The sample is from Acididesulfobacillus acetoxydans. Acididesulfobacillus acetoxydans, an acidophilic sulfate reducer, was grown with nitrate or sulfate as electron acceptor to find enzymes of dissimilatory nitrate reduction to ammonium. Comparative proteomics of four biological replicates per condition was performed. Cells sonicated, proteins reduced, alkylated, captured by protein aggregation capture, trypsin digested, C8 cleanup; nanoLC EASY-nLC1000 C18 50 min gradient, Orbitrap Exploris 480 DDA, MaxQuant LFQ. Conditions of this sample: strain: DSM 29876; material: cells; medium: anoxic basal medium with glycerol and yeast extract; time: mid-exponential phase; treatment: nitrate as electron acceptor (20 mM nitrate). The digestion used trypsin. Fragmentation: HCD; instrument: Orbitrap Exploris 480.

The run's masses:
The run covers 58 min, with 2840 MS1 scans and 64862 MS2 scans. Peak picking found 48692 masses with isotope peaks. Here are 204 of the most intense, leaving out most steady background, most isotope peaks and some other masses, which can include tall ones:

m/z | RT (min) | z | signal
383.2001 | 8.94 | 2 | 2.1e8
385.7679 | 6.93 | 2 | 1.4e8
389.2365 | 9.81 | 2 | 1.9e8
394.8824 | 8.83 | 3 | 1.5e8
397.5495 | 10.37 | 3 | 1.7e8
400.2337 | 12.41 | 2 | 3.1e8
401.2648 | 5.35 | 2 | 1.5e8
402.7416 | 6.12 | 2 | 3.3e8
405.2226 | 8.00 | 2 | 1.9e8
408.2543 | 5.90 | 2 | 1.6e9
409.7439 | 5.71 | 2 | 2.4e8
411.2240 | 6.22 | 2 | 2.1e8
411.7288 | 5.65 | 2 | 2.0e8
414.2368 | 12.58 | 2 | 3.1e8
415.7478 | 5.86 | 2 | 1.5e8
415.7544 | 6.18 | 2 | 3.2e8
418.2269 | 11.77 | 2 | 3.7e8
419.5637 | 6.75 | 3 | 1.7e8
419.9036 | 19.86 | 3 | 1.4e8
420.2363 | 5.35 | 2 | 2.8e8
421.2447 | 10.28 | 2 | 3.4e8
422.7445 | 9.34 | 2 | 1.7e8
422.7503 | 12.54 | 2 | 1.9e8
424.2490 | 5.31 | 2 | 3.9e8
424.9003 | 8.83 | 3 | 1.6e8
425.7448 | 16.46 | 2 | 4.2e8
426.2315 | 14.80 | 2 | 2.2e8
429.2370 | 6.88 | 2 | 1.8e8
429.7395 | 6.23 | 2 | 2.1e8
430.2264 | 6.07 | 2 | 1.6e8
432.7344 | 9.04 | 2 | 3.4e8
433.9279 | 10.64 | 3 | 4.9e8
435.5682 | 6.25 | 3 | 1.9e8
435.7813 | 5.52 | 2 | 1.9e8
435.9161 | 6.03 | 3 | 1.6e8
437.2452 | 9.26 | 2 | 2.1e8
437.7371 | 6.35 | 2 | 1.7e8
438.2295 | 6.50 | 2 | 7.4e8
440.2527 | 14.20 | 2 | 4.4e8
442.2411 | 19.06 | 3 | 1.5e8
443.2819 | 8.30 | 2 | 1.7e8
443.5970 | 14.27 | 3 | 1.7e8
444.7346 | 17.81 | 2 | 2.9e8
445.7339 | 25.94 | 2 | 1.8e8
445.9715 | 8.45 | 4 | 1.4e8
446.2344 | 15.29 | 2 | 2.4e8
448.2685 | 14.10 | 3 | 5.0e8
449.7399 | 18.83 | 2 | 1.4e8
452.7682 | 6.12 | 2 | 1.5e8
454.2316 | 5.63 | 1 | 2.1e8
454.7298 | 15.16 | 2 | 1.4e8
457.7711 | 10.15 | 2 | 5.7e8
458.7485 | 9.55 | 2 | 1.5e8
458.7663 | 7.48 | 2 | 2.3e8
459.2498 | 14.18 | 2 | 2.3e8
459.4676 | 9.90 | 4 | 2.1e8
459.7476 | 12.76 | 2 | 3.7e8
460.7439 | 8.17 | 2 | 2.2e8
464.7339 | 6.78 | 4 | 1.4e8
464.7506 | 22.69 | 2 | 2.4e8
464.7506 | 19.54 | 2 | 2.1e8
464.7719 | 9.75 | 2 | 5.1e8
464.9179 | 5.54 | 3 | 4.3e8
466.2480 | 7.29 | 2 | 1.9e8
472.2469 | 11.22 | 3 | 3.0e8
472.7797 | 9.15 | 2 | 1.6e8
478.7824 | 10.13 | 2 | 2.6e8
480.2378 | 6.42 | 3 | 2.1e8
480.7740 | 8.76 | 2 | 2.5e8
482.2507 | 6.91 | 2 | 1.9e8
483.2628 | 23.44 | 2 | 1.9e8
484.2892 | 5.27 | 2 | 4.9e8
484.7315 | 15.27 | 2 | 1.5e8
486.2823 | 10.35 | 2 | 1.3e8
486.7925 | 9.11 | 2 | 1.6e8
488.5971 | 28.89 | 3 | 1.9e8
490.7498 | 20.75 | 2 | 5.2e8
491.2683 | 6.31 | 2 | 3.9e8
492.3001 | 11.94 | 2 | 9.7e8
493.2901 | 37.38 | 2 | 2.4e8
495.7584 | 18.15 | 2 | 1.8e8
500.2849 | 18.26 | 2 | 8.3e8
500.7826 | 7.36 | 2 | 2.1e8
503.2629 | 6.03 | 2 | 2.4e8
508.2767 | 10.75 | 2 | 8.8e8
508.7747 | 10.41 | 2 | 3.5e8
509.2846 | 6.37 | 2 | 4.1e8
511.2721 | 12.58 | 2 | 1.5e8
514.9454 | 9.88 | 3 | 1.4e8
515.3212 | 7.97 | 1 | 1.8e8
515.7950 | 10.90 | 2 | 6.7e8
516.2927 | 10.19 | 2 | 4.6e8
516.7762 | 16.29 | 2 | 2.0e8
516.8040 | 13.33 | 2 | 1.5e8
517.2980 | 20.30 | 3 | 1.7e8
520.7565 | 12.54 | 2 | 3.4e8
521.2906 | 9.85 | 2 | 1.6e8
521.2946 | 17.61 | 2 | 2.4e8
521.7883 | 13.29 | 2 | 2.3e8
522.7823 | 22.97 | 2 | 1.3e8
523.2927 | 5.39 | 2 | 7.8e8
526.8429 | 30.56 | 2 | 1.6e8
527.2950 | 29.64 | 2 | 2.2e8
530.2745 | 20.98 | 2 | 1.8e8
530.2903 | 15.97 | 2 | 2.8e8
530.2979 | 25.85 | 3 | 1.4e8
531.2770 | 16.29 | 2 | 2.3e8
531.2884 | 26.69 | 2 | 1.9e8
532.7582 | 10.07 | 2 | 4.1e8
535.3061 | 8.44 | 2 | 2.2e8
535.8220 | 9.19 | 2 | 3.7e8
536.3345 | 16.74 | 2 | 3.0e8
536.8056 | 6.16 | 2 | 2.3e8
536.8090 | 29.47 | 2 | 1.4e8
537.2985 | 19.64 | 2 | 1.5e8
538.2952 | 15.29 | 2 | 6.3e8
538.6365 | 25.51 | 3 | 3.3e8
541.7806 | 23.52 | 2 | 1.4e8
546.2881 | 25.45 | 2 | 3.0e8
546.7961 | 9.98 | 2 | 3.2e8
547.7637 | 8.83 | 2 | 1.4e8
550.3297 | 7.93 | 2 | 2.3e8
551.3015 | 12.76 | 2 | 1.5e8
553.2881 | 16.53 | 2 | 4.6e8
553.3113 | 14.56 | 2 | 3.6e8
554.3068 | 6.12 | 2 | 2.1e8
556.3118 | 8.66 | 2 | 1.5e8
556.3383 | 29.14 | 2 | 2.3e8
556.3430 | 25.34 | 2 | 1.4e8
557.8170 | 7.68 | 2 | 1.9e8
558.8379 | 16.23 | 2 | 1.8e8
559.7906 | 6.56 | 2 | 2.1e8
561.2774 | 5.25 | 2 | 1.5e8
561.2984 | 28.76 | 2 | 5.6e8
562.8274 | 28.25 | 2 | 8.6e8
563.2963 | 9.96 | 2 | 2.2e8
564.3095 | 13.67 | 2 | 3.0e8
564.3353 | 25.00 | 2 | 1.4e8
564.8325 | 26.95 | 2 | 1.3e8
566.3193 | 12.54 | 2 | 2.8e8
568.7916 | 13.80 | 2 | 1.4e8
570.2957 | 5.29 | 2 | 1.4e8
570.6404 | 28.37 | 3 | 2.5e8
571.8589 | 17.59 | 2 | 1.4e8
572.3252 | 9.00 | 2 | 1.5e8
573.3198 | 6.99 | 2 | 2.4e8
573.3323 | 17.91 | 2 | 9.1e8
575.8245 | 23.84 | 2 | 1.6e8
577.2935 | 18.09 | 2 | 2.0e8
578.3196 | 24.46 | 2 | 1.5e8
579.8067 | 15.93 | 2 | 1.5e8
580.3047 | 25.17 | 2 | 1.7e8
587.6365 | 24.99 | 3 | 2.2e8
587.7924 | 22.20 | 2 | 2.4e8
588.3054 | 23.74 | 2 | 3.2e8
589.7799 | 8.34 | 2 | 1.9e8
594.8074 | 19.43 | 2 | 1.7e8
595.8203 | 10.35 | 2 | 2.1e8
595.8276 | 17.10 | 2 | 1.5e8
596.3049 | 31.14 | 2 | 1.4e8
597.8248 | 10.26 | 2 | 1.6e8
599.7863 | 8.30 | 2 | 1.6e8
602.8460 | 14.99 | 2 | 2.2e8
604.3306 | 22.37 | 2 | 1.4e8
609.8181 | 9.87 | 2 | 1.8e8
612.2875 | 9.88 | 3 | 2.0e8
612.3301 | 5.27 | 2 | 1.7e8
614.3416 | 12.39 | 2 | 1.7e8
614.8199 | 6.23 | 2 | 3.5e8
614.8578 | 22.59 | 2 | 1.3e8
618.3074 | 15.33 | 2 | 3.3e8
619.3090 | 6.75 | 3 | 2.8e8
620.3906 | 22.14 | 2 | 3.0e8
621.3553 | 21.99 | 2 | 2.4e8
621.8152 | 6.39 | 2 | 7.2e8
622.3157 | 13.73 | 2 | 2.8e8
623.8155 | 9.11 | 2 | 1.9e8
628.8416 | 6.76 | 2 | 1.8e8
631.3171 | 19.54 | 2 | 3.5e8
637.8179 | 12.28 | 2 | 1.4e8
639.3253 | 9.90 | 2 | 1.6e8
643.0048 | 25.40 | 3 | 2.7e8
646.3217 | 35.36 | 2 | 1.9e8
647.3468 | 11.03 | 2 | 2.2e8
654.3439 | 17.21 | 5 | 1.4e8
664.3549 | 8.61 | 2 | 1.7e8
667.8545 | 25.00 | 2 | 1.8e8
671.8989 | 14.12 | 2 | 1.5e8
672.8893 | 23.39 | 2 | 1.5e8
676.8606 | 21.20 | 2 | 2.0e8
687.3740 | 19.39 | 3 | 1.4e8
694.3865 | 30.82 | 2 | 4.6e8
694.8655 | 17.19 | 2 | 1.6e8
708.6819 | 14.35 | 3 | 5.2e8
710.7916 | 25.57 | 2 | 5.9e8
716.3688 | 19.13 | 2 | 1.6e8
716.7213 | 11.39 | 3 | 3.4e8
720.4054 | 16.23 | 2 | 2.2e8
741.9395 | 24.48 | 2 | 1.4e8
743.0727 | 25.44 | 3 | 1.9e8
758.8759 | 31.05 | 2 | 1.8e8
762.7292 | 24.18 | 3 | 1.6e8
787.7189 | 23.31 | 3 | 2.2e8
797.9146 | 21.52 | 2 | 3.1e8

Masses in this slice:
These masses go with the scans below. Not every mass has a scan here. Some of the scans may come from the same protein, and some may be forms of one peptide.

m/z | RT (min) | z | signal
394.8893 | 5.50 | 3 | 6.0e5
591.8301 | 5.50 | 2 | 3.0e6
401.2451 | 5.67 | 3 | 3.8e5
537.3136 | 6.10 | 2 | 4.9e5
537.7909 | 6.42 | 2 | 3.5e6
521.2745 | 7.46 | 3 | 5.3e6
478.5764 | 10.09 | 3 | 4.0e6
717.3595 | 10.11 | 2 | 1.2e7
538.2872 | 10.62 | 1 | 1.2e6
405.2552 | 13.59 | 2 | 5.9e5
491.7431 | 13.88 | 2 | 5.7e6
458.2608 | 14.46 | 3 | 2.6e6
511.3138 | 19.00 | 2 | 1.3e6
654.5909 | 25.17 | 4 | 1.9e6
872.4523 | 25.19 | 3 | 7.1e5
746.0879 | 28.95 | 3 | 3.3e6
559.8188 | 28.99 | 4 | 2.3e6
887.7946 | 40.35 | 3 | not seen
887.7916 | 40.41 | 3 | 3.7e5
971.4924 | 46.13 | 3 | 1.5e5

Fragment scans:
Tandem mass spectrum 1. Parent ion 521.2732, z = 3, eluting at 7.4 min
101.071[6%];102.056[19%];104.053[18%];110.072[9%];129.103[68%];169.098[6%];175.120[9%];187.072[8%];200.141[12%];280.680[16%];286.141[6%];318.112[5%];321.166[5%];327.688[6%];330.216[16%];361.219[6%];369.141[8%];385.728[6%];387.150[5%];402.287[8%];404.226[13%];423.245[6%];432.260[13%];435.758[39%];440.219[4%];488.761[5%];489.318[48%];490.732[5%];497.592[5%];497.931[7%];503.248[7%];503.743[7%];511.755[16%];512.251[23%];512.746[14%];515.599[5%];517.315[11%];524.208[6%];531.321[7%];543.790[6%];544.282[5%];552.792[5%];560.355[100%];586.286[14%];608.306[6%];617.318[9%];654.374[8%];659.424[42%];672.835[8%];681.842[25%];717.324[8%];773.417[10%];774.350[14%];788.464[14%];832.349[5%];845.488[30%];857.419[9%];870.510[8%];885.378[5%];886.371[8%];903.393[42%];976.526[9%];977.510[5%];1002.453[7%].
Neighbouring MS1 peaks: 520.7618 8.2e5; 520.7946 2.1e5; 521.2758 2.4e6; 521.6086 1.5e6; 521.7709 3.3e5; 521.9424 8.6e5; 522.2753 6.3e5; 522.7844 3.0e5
Likeliest peptide: AKEEQMGEVASVRK 0.99
Fragment annotation: 101.07 is imm(Q), 102.06 is imm(E), 104.05 is imm(M), 129.10 is y1-H2O, 187.07 is int(GE), 200.14 is b2, 280.68 is y5++, 286.14 is int(GEV), 318.11 is int(MGE), 330.22 is y6++, 369.14 is int(EEQ-H2O), 385.73 is y7-H2O++, 387.15 is int(EEQ), 402.29 is y3, 423.25 is y8++, 440.22 is b4-H2O, 488.76 is y9++, 489.32 is y4, 497.59 is y13+++, 497.93 is y13+++ isotope, 515.60 is prec-NH3+++, 543.79 is y10-H2O++, 544.28 is y10-NH3++, 552.79 is y10++, 560.36 is y5, 586.29 is b5, 608.31 is y11-H2O++, 617.32 is y11++, 659.42 is y6, 672.84 is y12-H2O++, 681.84 is y12++, 717.32 is b6, 774.35 is b7, 788.46 is y7, 845.49 is y8, 885.38 is b8-H2O, 886.37 is b8-NH3, 903.39 is b8, 976.53 is y9, 1002.45 is b9

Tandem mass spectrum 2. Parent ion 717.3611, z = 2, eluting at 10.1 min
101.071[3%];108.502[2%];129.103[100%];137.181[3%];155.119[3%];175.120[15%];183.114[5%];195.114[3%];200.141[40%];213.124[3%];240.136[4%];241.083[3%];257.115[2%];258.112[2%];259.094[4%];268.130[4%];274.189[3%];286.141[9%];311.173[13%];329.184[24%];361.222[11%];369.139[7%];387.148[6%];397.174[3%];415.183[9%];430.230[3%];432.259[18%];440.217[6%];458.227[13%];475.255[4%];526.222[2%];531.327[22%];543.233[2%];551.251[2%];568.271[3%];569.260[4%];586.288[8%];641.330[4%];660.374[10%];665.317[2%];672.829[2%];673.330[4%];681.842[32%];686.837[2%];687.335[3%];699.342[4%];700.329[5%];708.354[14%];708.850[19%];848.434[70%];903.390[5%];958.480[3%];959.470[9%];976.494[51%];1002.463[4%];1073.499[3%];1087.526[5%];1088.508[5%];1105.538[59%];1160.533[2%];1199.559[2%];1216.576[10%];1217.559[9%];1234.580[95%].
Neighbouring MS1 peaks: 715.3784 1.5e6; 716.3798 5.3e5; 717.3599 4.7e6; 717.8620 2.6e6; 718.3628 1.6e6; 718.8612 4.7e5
Compared with scan 1, the neutral mass is about 128.09 Da lighter. The peaks in common include that scan's b2, b5, b8 and b9. Shifted by that mass: scan 1's y3 to 274.19 (y2 here), y4 to 361.22 (y3 here), y5 to 432.26 (y4 here), y6 to 531.33 (y5 here), y7 to 660.37 (y6 here).
Likeliest peptide: AKEEQMGEVASVR 0.99
Fragment annotation: 101.07 is imm(Q), 175.12 is y1, 183.11 is b2-NH3, 200.14 is b2, 241.08 is int(EE-H2O), 258.11 is int(EQ), 259.09 is int(EE), 268.13 is int(GEV-H2O), 274.19 is y2, 286.14 is int(GEV), 311.17 is b3-H2O, 329.18 is b3, 361.22 is y3, 430.23 is a4, 432.26 is y4, 440.22 is b4-H2O, 458.23 is b4, 531.33 is y5, 568.27 is b5-H2O, 569.26 is b5-NH3, 586.29 is b5, 660.37 is y6, 673.33 is y12-NH3++, 681.84 is y12++, 708.35 is prec-H2O++, 708.85 is prec-NH3++, 848.43 is y8, 903.39 is b8, 958.48 is y9-H2O, 959.47 is y9-NH3, 976.49 is y9, 1002.46 is b9, 1073.50 is b10, 1087.53 is y10-H2O, 1088.51 is y10-NH3, 1105.54 is y10, 1160.53 is b11, 1216.58 is y11-H2O, 1217.56 is y11-NH3, 1234.58 is y11

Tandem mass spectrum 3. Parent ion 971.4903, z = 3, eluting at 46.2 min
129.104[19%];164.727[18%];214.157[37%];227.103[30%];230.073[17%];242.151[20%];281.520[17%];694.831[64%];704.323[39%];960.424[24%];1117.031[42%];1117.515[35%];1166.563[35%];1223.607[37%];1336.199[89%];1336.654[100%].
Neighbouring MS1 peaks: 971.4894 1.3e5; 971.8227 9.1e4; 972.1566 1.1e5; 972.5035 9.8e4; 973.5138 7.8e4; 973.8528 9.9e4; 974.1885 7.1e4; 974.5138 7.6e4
Likeliest peptide: QLPEIVSLLAEESDPELREMAEEER 0.60; alternatively something unlisted 0.40
Fragment annotation: 214.16 is a2, 242.15 is b2, 694.83 is y11++, 960.42 is y16++, 1117.03 is y19++, 1166.56 is y20++

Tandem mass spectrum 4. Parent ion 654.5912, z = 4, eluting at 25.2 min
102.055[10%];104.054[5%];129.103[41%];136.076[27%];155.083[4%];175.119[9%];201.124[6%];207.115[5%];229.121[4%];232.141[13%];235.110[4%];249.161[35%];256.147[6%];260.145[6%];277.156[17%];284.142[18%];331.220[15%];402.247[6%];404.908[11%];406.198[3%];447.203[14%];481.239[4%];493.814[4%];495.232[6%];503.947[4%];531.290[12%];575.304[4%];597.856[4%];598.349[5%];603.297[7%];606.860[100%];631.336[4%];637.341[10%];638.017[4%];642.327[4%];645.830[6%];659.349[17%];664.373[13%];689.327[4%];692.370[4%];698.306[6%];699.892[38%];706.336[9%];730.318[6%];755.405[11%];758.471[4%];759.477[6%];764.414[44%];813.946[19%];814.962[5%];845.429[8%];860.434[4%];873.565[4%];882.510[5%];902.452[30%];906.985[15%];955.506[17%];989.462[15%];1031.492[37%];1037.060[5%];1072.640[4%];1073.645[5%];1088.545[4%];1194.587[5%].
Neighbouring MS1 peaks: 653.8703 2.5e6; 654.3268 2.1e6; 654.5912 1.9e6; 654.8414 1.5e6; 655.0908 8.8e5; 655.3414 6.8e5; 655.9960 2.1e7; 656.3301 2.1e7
Likeliest peptide: MKPWYPGEVEADPETVKLVDRR 0.99
Fragment annotation: 102.06 is imm(E), 104.05 is imm(M), 136.08 is imm(Y), 155.08 is int(PG), 175.12 is y1, 201.12 is int(TV), 229.12 is int(EV), 256.15 is int(PW-CO), 260.15 is b2, 284.14 is int(PW), 331.22 is y2, 404.91 is y10+++, 447.20 is int(PWY), 493.81 is y8++, 495.23 is b8++, 575.30 is int(KPWY), 597.86 is y10-H2O++, 598.35 is y10-NH3++, 606.86 is y10++, 637.34 is y17+++, 664.37 is y11++, 699.89 is y12++, 706.34 is b5, 730.32 is int(PWYPGE), 755.41 is y13-H2O++, 764.41 is y13++, 813.95 is y14++, 906.99 is y16++, 955.51 is y17++, 989.46 is b8
Likely co-fragmented peptide: LYEGWQEAVGR, charge 2, m/z 654.33; its peaks: 232.14 is y2, 277.16 is b2, 402.25 is y4, 406.20 is b3, 531.29 is y5, 659.35 is y6, 845.43 is y7, 902.45 is y8, 1031.49 is y9

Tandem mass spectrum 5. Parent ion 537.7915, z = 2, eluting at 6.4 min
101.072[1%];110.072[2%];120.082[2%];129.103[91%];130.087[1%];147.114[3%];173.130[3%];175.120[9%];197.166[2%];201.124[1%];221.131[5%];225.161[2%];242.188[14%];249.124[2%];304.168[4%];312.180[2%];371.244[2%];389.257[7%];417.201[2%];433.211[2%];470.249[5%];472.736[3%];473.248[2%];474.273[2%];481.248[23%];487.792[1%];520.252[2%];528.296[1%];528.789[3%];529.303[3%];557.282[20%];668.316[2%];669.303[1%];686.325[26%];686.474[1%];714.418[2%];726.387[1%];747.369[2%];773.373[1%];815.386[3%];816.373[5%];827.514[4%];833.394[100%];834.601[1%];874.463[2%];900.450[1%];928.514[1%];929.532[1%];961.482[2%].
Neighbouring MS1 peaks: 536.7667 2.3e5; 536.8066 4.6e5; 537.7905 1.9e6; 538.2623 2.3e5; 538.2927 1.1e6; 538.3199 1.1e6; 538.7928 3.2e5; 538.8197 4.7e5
Likeliest peptide: LKFESGTHR 0.99
Fragment annotation: 110.07 is imm(H), 120.08 is imm(F), 175.12 is y1, 225.16 is b2-NH3, 242.19 is b2, 312.18 is y2, 371.24 is b3-H2O, 389.26 is b3, 417.20 is y7++, 470.25 is y4, 472.74 is y8-NH3++, 481.25 is y8++, 528.79 is prec-H2O++, 557.28 is y5, 668.32 is y6-H2O, 669.30 is y6-NH3, 686.33 is y6, 815.39 is y7-H2O, 816.37 is y7-NH3, 833.39 is y7, 961.48 is y8

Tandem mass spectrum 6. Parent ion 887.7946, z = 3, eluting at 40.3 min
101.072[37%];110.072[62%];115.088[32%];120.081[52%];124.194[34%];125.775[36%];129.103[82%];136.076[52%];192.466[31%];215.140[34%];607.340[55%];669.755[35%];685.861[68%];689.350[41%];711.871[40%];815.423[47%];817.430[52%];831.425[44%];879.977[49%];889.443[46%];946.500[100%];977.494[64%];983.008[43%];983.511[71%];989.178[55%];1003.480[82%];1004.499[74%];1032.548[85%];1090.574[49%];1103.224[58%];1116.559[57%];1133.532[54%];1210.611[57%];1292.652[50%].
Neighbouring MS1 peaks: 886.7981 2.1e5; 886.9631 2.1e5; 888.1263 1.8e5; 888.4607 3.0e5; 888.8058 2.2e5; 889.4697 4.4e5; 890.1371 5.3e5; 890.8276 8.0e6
Likeliest peptide: KYDELSQLLSDPGVIADQEVWQK 0.90
Fragment annotation: 101.07 is imm(Q), 129.10 is y1-H2O, 136.08 is imm(Y), 689.35 is y5, 817.43 is y6, 977.49 is b8, 1003.48 is y8, 1090.57 is b9, 1116.56 is y9, 1292.65 is b11

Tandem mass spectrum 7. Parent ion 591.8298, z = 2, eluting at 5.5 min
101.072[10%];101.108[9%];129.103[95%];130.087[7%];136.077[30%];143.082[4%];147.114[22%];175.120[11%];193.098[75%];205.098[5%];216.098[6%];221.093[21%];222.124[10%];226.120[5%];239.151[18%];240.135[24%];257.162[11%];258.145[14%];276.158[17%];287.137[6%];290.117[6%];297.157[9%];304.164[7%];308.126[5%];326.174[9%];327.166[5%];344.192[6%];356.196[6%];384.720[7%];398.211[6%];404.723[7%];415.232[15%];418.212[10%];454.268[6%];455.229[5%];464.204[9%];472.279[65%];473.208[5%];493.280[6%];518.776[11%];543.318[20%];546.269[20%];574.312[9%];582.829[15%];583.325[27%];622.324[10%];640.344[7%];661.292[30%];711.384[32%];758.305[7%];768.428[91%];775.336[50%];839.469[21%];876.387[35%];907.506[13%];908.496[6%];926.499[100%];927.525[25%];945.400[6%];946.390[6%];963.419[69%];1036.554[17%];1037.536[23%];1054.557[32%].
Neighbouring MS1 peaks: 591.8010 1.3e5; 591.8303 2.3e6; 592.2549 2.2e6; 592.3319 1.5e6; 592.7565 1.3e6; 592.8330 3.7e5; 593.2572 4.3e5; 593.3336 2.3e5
Likeliest peptide: KQSAPQAPVEK 0.99
Fragment annotation: 101.07 is imm(Q), 101.11 is a1, 129.10 is y1-H2O, 130.09 is y1-NH3, 147.11 is y1, 216.10 is int(QS), 226.12 is int(PQ), 239.15 is b2-H2O, 240.14 is b2-NH3, 257.16 is b2, 258.15 is y2-H2O, 276.16 is y2, 287.14 is int(QSA), 297.16 is int(APQ), 326.17 is int(PVE), 327.17 is b3-NH3, 344.19 is b3, 356.20 is b7++, 384.72 is y7++, 398.21 is b4-NH3, 404.72 is b8++, 415.23 is b4, 454.27 is y4-H2O, 472.28 is y4, 493.28 is int(PQAPV), 518.78 is b10++, 543.32 is y5, 582.83 is prec-H2O++, 583.33 is prec-NH3++, 622.32 is int(PQAPVE), 640.34 is b6, 711.38 is b7, 768.43 is y7, 839.47 is y8, 907.51 is b9, 908.50 is y9-H2O, 926.50 is y9, 1036.55 is b10, 1037.54 is y10-NH3, 1054.56 is y10
Likely co-fragmented peptide: GYSTNDQNER, charge 2, m/z 592.25; its peaks: 175.12 is y1, 221.09 is b2, 304.16 is y2, 308.13 is b3, 546.27 is y4, 661.29 is y5, 775.34 is y6, 876.39 is y7, 963.42 is y8

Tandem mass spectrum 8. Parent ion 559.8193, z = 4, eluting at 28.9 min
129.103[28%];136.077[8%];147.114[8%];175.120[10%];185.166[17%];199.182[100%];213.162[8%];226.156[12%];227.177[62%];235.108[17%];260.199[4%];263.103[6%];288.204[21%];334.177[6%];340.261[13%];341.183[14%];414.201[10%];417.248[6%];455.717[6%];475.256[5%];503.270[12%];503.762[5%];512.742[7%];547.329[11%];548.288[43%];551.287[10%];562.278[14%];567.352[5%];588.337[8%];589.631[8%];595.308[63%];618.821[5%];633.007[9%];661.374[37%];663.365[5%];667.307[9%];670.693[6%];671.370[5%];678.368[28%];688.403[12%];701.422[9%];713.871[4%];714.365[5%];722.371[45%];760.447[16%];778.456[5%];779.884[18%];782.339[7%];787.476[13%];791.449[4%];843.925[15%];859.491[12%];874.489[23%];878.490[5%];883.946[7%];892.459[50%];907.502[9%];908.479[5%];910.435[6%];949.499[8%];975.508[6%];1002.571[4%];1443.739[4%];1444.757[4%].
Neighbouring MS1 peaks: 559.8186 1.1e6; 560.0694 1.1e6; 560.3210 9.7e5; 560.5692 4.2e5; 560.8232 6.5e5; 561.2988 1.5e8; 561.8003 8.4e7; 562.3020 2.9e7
Likeliest peptide: ILLLPKDPNDDKNVIMEIR 0.99
Fragment annotation: 175.12 is y1, 185.17 is int(VI-CO), 199.18 is a2, 213.16 is int(VI), 226.16 is int(PK), 227.18 is b2, 288.20 is y2, 340.26 is b3, 341.18 is int(PKD), 417.25 is y3, 548.29 is y4, 595.31 is y15+++, 633.01 is y16+++, 661.37 is y5, 667.31 is int(PKDPND), 670.69 is y17+++, 722.37 is y12++, 760.45 is y6, 779.88 is y13++, 843.93 is y14++, 874.49 is y7, 883.95 is y15-NH3++, 892.46 is y15++, 1002.57 is y8, 1443.74 is y12

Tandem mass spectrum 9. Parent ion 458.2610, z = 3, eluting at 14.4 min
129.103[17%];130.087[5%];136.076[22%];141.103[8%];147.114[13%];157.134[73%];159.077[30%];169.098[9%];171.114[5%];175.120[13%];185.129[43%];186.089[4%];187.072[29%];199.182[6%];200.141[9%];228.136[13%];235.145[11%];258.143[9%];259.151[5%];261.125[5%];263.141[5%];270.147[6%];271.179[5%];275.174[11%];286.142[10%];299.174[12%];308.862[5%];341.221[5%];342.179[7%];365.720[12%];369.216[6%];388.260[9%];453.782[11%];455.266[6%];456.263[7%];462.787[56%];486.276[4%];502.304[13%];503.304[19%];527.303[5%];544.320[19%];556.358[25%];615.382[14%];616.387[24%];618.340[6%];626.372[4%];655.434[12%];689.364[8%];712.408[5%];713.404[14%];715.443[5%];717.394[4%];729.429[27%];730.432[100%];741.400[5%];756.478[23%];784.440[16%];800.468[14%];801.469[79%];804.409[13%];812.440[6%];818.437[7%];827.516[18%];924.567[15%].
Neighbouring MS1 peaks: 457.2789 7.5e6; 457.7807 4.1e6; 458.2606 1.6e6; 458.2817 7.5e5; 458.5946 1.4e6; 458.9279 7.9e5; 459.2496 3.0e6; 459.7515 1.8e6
Likeliest peptide: DAVYPATVVGKPR 0.99
Fragment annotation: 136.08 is imm(Y), 159.08 is a2, 175.12 is y1, 187.07 is b2, 258.14 is a3, 270.15 is int(PAT), 286.14 is b3, 369.22 is int(PATV), 453.78 is y9-H2O++, 462.79 is y9++, 544.32 is y10++, 556.36 is y5, 655.43 is y6, 756.48 is y7, 827.52 is y8, 924.57 is y9

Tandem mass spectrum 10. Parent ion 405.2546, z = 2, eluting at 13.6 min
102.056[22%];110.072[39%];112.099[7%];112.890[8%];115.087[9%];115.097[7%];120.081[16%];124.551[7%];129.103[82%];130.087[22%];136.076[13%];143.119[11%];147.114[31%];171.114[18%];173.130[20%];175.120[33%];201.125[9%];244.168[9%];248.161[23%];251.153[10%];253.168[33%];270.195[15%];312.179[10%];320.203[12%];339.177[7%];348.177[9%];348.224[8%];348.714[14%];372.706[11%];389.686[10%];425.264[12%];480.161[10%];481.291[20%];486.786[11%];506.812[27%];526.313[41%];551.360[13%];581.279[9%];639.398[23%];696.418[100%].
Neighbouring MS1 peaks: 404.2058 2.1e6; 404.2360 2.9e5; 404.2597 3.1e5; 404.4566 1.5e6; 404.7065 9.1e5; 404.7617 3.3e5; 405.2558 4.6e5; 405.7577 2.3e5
Likeliest peptide: IGLTLHR 0.99
Fragment annotation: 110.07 is imm(H), 143.12 is a2, 171.11 is b2, 175.12 is y1, 312.18 is y2, 320.20 is y5++, 348.71 is y6++, 425.26 is y3, 526.31 is y4, 639.40 is y5, 696.42 is y6

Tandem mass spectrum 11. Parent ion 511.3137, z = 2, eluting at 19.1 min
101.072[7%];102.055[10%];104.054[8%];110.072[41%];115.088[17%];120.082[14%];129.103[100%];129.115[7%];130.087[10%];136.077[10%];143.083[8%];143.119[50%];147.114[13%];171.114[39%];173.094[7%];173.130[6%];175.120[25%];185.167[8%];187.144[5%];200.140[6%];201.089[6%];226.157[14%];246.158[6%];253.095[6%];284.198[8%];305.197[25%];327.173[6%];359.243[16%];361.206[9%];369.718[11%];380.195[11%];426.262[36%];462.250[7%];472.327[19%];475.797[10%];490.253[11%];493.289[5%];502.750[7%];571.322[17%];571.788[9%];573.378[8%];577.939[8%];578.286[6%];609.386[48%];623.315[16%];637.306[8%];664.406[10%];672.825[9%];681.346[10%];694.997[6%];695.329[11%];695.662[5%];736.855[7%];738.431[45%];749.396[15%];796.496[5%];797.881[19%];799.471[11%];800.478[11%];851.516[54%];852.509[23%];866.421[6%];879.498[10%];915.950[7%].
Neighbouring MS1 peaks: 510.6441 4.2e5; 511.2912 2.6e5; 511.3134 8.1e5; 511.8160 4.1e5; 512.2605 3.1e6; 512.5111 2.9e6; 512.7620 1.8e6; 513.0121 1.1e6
Likeliest peptide: AVLEHILAR 0.99
Fragment annotation: 102.06 is imm(E), 110.07 is imm(H), 129.12 is imm(R), 143.12 is a2, 171.11 is b2, 175.12 is y1, 246.16 is y2, 284.20 is b3, 305.20 is y5++, 359.24 is y3, 361.21 is y6-NH3++, 369.72 is y6++, 380.20 is int(LEH), 426.26 is y7++, 472.33 is y4, 475.80 is y8++, 609.39 is y5, 738.43 is y6, 851.52 is y7

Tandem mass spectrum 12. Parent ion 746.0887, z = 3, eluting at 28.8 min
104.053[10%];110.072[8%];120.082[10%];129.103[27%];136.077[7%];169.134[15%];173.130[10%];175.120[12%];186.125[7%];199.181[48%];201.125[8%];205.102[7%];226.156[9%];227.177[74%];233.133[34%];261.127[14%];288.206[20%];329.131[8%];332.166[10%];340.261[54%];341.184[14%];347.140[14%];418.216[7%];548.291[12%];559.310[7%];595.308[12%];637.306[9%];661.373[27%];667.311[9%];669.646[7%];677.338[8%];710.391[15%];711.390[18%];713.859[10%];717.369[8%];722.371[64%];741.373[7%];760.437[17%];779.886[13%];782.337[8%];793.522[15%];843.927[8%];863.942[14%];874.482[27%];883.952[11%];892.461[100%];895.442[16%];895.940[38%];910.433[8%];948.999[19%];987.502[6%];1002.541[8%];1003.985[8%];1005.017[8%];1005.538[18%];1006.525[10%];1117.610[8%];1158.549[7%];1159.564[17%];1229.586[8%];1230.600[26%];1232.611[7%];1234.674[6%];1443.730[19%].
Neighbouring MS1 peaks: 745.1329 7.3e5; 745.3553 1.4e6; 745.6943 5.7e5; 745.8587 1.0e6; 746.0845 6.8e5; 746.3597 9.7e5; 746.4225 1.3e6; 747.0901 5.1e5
Same neutral mass as scan 8, in a different charge state and at about the same time. Recurring here: scan 8's y5, y6, y7, y12, y12++, y13++, y14++ and y15++.
Likeliest peptide: ILLLPKDPNDDKNVIMEIR 0.99
Fragment annotation: 104.05 is imm(M), 175.12 is y1, 199.18 is a2, 226.16 is int(PK), 227.18 is b2, 288.21 is y2, 340.26 is b3, 341.18 is int(PKD), 548.29 is y4, 559.31 is y9++, 661.37 is y5, 667.31 is int(PKDPND), 713.86 is y12-NH3++, 722.37 is y12++, 760.44 is y6, 779.89 is y13++, 793.52 is b7, 843.93 is y14++, 874.48 is y7, 883.95 is y15-NH3++, 892.46 is y15++, 949.00 is y16++, 1005.54 is y17++, 1117.61 is y9, 1234.67 is b11, 1443.73 is y12

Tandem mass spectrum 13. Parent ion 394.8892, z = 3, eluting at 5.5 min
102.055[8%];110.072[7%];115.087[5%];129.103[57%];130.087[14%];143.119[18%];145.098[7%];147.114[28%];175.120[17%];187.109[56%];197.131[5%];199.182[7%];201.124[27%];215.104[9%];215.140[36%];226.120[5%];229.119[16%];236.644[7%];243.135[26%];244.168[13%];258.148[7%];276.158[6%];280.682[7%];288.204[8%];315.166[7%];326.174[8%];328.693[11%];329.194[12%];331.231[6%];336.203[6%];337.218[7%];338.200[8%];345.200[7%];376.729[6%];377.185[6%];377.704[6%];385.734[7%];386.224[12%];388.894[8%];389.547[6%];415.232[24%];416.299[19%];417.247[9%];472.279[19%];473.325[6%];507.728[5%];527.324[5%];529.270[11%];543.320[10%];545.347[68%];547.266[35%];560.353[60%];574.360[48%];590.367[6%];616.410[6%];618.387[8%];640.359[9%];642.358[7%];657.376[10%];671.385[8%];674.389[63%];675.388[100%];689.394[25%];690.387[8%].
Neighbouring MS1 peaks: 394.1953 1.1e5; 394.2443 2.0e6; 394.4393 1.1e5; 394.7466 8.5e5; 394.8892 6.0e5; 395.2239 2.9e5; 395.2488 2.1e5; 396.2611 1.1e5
Same neutral mass as scan 7, in a different charge state and at about the same time. The peaks in common include scan 7's b4, y1, y2, y4 and y5.
Likeliest peptide: KQSAPQAPVEK 0.90
Fragment annotation: 102.06 is imm(E), 129.10 is y1-H2O, 130.09 is y1-NH3, 147.11 is y1, 236.64 is y4++, 258.15 is y2-H2O, 276.16 is y2, 415.23 is b4, 472.28 is y4, 543.32 is y5, 671.39 is y6

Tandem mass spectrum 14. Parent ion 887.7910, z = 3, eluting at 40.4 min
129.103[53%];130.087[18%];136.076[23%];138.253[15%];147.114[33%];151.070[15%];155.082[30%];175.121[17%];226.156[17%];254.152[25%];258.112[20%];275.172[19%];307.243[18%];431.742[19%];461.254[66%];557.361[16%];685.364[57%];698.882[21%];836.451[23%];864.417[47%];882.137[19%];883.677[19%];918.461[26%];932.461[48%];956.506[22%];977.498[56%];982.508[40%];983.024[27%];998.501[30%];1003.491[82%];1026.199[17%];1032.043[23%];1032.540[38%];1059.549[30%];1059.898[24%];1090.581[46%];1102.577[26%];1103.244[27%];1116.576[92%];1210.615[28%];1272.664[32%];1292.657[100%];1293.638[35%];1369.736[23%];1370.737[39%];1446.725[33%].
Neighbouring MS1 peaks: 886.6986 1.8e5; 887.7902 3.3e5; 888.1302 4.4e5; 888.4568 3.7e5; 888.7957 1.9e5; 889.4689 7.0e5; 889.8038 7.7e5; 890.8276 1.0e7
Same precursor as scan 6 and at about the same time. Recurring here: that scan's b8, b9, b11, y8 and y9.
Likeliest peptide: KYDELSQLLSDPGVIADQEVWQK 0.99
Fragment annotation: 129.10 is y1-H2O, 130.09 is y1-NH3, 136.08 is imm(Y), 147.11 is y1, 155.08 is int(PG), 254.15 is int(PGV), 258.11 is int(QE), 275.17 is y2, 461.25 is y3, 685.36 is y12++, 864.42 is b7, 932.46 is y7, 977.50 is b8, 998.50 is y18-NH3++, 1003.49 is y8, 1090.58 is b9, 1116.58 is y9, 1272.66 is y11, 1292.66 is b11, 1369.74 is y12, 1446.73 is b13

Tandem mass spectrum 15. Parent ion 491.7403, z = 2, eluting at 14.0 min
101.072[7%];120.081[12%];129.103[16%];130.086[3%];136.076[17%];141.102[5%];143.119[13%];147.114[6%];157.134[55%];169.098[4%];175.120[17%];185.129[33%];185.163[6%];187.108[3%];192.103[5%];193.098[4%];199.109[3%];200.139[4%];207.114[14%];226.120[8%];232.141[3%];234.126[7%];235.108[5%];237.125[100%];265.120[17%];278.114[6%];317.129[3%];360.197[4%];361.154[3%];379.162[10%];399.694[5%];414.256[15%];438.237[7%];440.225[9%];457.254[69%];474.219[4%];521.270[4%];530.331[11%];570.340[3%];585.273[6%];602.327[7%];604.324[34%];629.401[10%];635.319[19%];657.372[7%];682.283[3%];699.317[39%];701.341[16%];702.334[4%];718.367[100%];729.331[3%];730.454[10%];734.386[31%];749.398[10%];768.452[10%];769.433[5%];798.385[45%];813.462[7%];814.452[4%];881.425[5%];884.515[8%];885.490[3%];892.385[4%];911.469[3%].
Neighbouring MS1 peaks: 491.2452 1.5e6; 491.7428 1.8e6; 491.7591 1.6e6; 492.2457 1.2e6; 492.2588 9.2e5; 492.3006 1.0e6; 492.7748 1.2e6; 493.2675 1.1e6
Likeliest peptide: TYNFPQGR 0.90
Fragment annotation: 101.07 is imm(Q), 120.08 is imm(F), 136.08 is imm(Y), 175.12 is y1, 226.12 is int(PQ), 232.14 is y2, 237.13 is a2, 265.12 is b2, 278.11 is int(YN), 360.20 is y3, 361.15 is b3-H2O, 379.16 is b3, 440.23 is y4-NH3, 457.25 is y4, 604.32 is y5, 701.34 is y6-NH3, 718.37 is y6, 881.43 is y7
Likely co-fragmented peptide: ALVNM(ox)SGFK, charge 2, m/z 491.76; its peaks: 147.11 is y1, 185.13 is b2, 438.24 is y4, 585.27 is y5, 699.32 is y6, 798.39 is y7, 911.47 is y8

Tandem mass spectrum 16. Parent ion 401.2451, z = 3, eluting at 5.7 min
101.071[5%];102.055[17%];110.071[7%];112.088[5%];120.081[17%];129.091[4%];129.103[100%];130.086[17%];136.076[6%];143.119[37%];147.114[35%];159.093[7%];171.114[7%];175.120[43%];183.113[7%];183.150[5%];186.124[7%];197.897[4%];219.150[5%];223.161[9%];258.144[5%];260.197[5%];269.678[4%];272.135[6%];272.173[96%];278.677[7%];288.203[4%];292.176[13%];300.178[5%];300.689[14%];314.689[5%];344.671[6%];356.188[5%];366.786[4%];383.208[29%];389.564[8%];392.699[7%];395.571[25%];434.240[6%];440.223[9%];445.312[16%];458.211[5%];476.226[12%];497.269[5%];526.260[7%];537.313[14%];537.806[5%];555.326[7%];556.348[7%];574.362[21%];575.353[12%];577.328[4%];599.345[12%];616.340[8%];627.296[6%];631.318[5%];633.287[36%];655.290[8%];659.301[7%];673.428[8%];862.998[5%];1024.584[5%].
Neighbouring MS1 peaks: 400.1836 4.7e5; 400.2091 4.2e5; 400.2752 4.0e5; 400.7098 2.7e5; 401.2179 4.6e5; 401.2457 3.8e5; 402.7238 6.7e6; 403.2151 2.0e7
Likeliest peptide: KKEELEGKIK 0.99
Fragment annotation: 102.06 is imm(E), 129.10 is b2++, 130.09 is y1-NH3, 147.11 is y1, 223.16 is y4++, 258.14 is b4++, 260.20 is y2, 278.68 is y5-H2O++, 314.69 is b5++, 395.57 is prec-NH3+++, 445.31 is y4, 497.27 is b4-H2O, 537.31 is y9++, 556.35 is y5-H2O, 574.36 is y5

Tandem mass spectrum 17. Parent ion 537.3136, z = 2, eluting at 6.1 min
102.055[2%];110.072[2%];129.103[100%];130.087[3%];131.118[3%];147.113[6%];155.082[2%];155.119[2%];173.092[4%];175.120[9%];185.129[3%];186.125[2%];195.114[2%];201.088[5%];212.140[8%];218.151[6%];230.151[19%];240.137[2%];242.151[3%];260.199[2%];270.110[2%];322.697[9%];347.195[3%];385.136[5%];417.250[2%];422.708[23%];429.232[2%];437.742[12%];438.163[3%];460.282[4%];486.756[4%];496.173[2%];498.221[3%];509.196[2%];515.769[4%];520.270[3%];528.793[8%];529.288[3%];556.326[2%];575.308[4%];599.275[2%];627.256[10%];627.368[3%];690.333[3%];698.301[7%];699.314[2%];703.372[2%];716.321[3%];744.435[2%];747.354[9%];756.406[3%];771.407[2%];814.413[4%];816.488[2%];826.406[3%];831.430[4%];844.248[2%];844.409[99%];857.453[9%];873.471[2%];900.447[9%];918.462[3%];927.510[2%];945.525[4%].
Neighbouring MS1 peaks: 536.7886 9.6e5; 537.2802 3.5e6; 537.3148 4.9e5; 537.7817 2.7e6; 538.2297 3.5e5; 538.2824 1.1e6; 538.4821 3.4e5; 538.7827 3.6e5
Likeliest peptide: KEELEGKIK 0.65; alternatively something unlisted 0.35
Fragment annotation: 102.06 is imm(E), 129.10 is y1-H2O, 130.09 is y1-NH3, 147.11 is y1, 230.15 is a2, 240.14 is b2-H2O, 260.20 is y2, 528.79 is prec-NH3++, 816.49 is y7, 927.51 is b8, 945.53 is y8
Likely co-fragmented peptide: TKPGDDLEAK, charge 2, m/z 537.28; its peaks: 218.15 is y2, 347.20 is y3, 460.28 is y4, 575.31 is y5, 690.33 is y6, 747.35 is y7, 844.41 is y8

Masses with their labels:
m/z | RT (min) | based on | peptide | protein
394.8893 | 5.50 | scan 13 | KQSAPQAPVEK | DUF3787 domain-containing protein (A0A8S0WMB6)
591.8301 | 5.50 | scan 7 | KQSAPQAPVEK | DUF3787 domain-containing protein (A0A8S0WMB6)
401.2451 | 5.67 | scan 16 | KKEELEGKIK | prfA
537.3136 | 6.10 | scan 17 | KEELEGKIK (uncertain) | prfA, if the peptide is right
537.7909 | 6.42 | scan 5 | LKFESGTHR | prfA
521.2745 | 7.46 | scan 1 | AKEEQMGEVASVRK | prfA
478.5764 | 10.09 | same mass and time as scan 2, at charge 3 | AKEEQMGEVASVR | prfA
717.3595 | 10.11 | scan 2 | AKEEQMGEVASVR | prfA
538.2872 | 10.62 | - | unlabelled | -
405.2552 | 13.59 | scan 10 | IGLTLHR | prfA
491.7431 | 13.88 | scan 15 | TYNFPQGR | prfA
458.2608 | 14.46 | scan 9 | DAVYPATVVGKPR | 4-hydroxybenzoate decarboxylase subunit C (A0A8S0WPC2)
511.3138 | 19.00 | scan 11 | AVLEHILAR | 4-hydroxybenzoate decarboxylase subunit C (A0A8S0WPC2)
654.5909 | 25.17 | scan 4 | MKPWYPGEVEADPETVKLVDRR | 4-hydroxybenzoate decarboxylase subunit C (A0A8S0WPC2)
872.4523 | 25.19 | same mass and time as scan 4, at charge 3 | MKPWYPGEVEADPETVKLVDRR | 4-hydroxybenzoate decarboxylase subunit C (A0A8S0WPC2)
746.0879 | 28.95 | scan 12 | ILLLPKDPNDDKNVIMEIR | prfA
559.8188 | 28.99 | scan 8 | ILLLPKDPNDDKNVIMEIR | prfA
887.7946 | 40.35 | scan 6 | KYDELSQLLSDPGVIADQEVWQK | prfA
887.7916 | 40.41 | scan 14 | KYDELSQLLSDPGVIADQEVWQK | prfA
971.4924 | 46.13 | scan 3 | QLPEIVSLLAEESDPELREMAEEER (uncertain) | prfA, if the peptide is right

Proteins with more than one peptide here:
- Scans 1, 2, 5, 6, 8, 10, 12, 14, 15 and 16: 8 peptides of Peptide chain release factor 1 (prfA, A0A8S0XAE8). These scans cover residues 11-33, 87-115, 174-182, 280-293, 307-314 and 320-326 of its 356 residues. Scans 3 and 17 may belong here too.
- Scans 4, 9 and 11: 3 peptides of 4-hydroxybenzoate decarboxylase subunit C (DEACI_2493, A0A8S0WPC2). These scans cover residues 304-316, 401-409 and 562-583 of its 595 residues.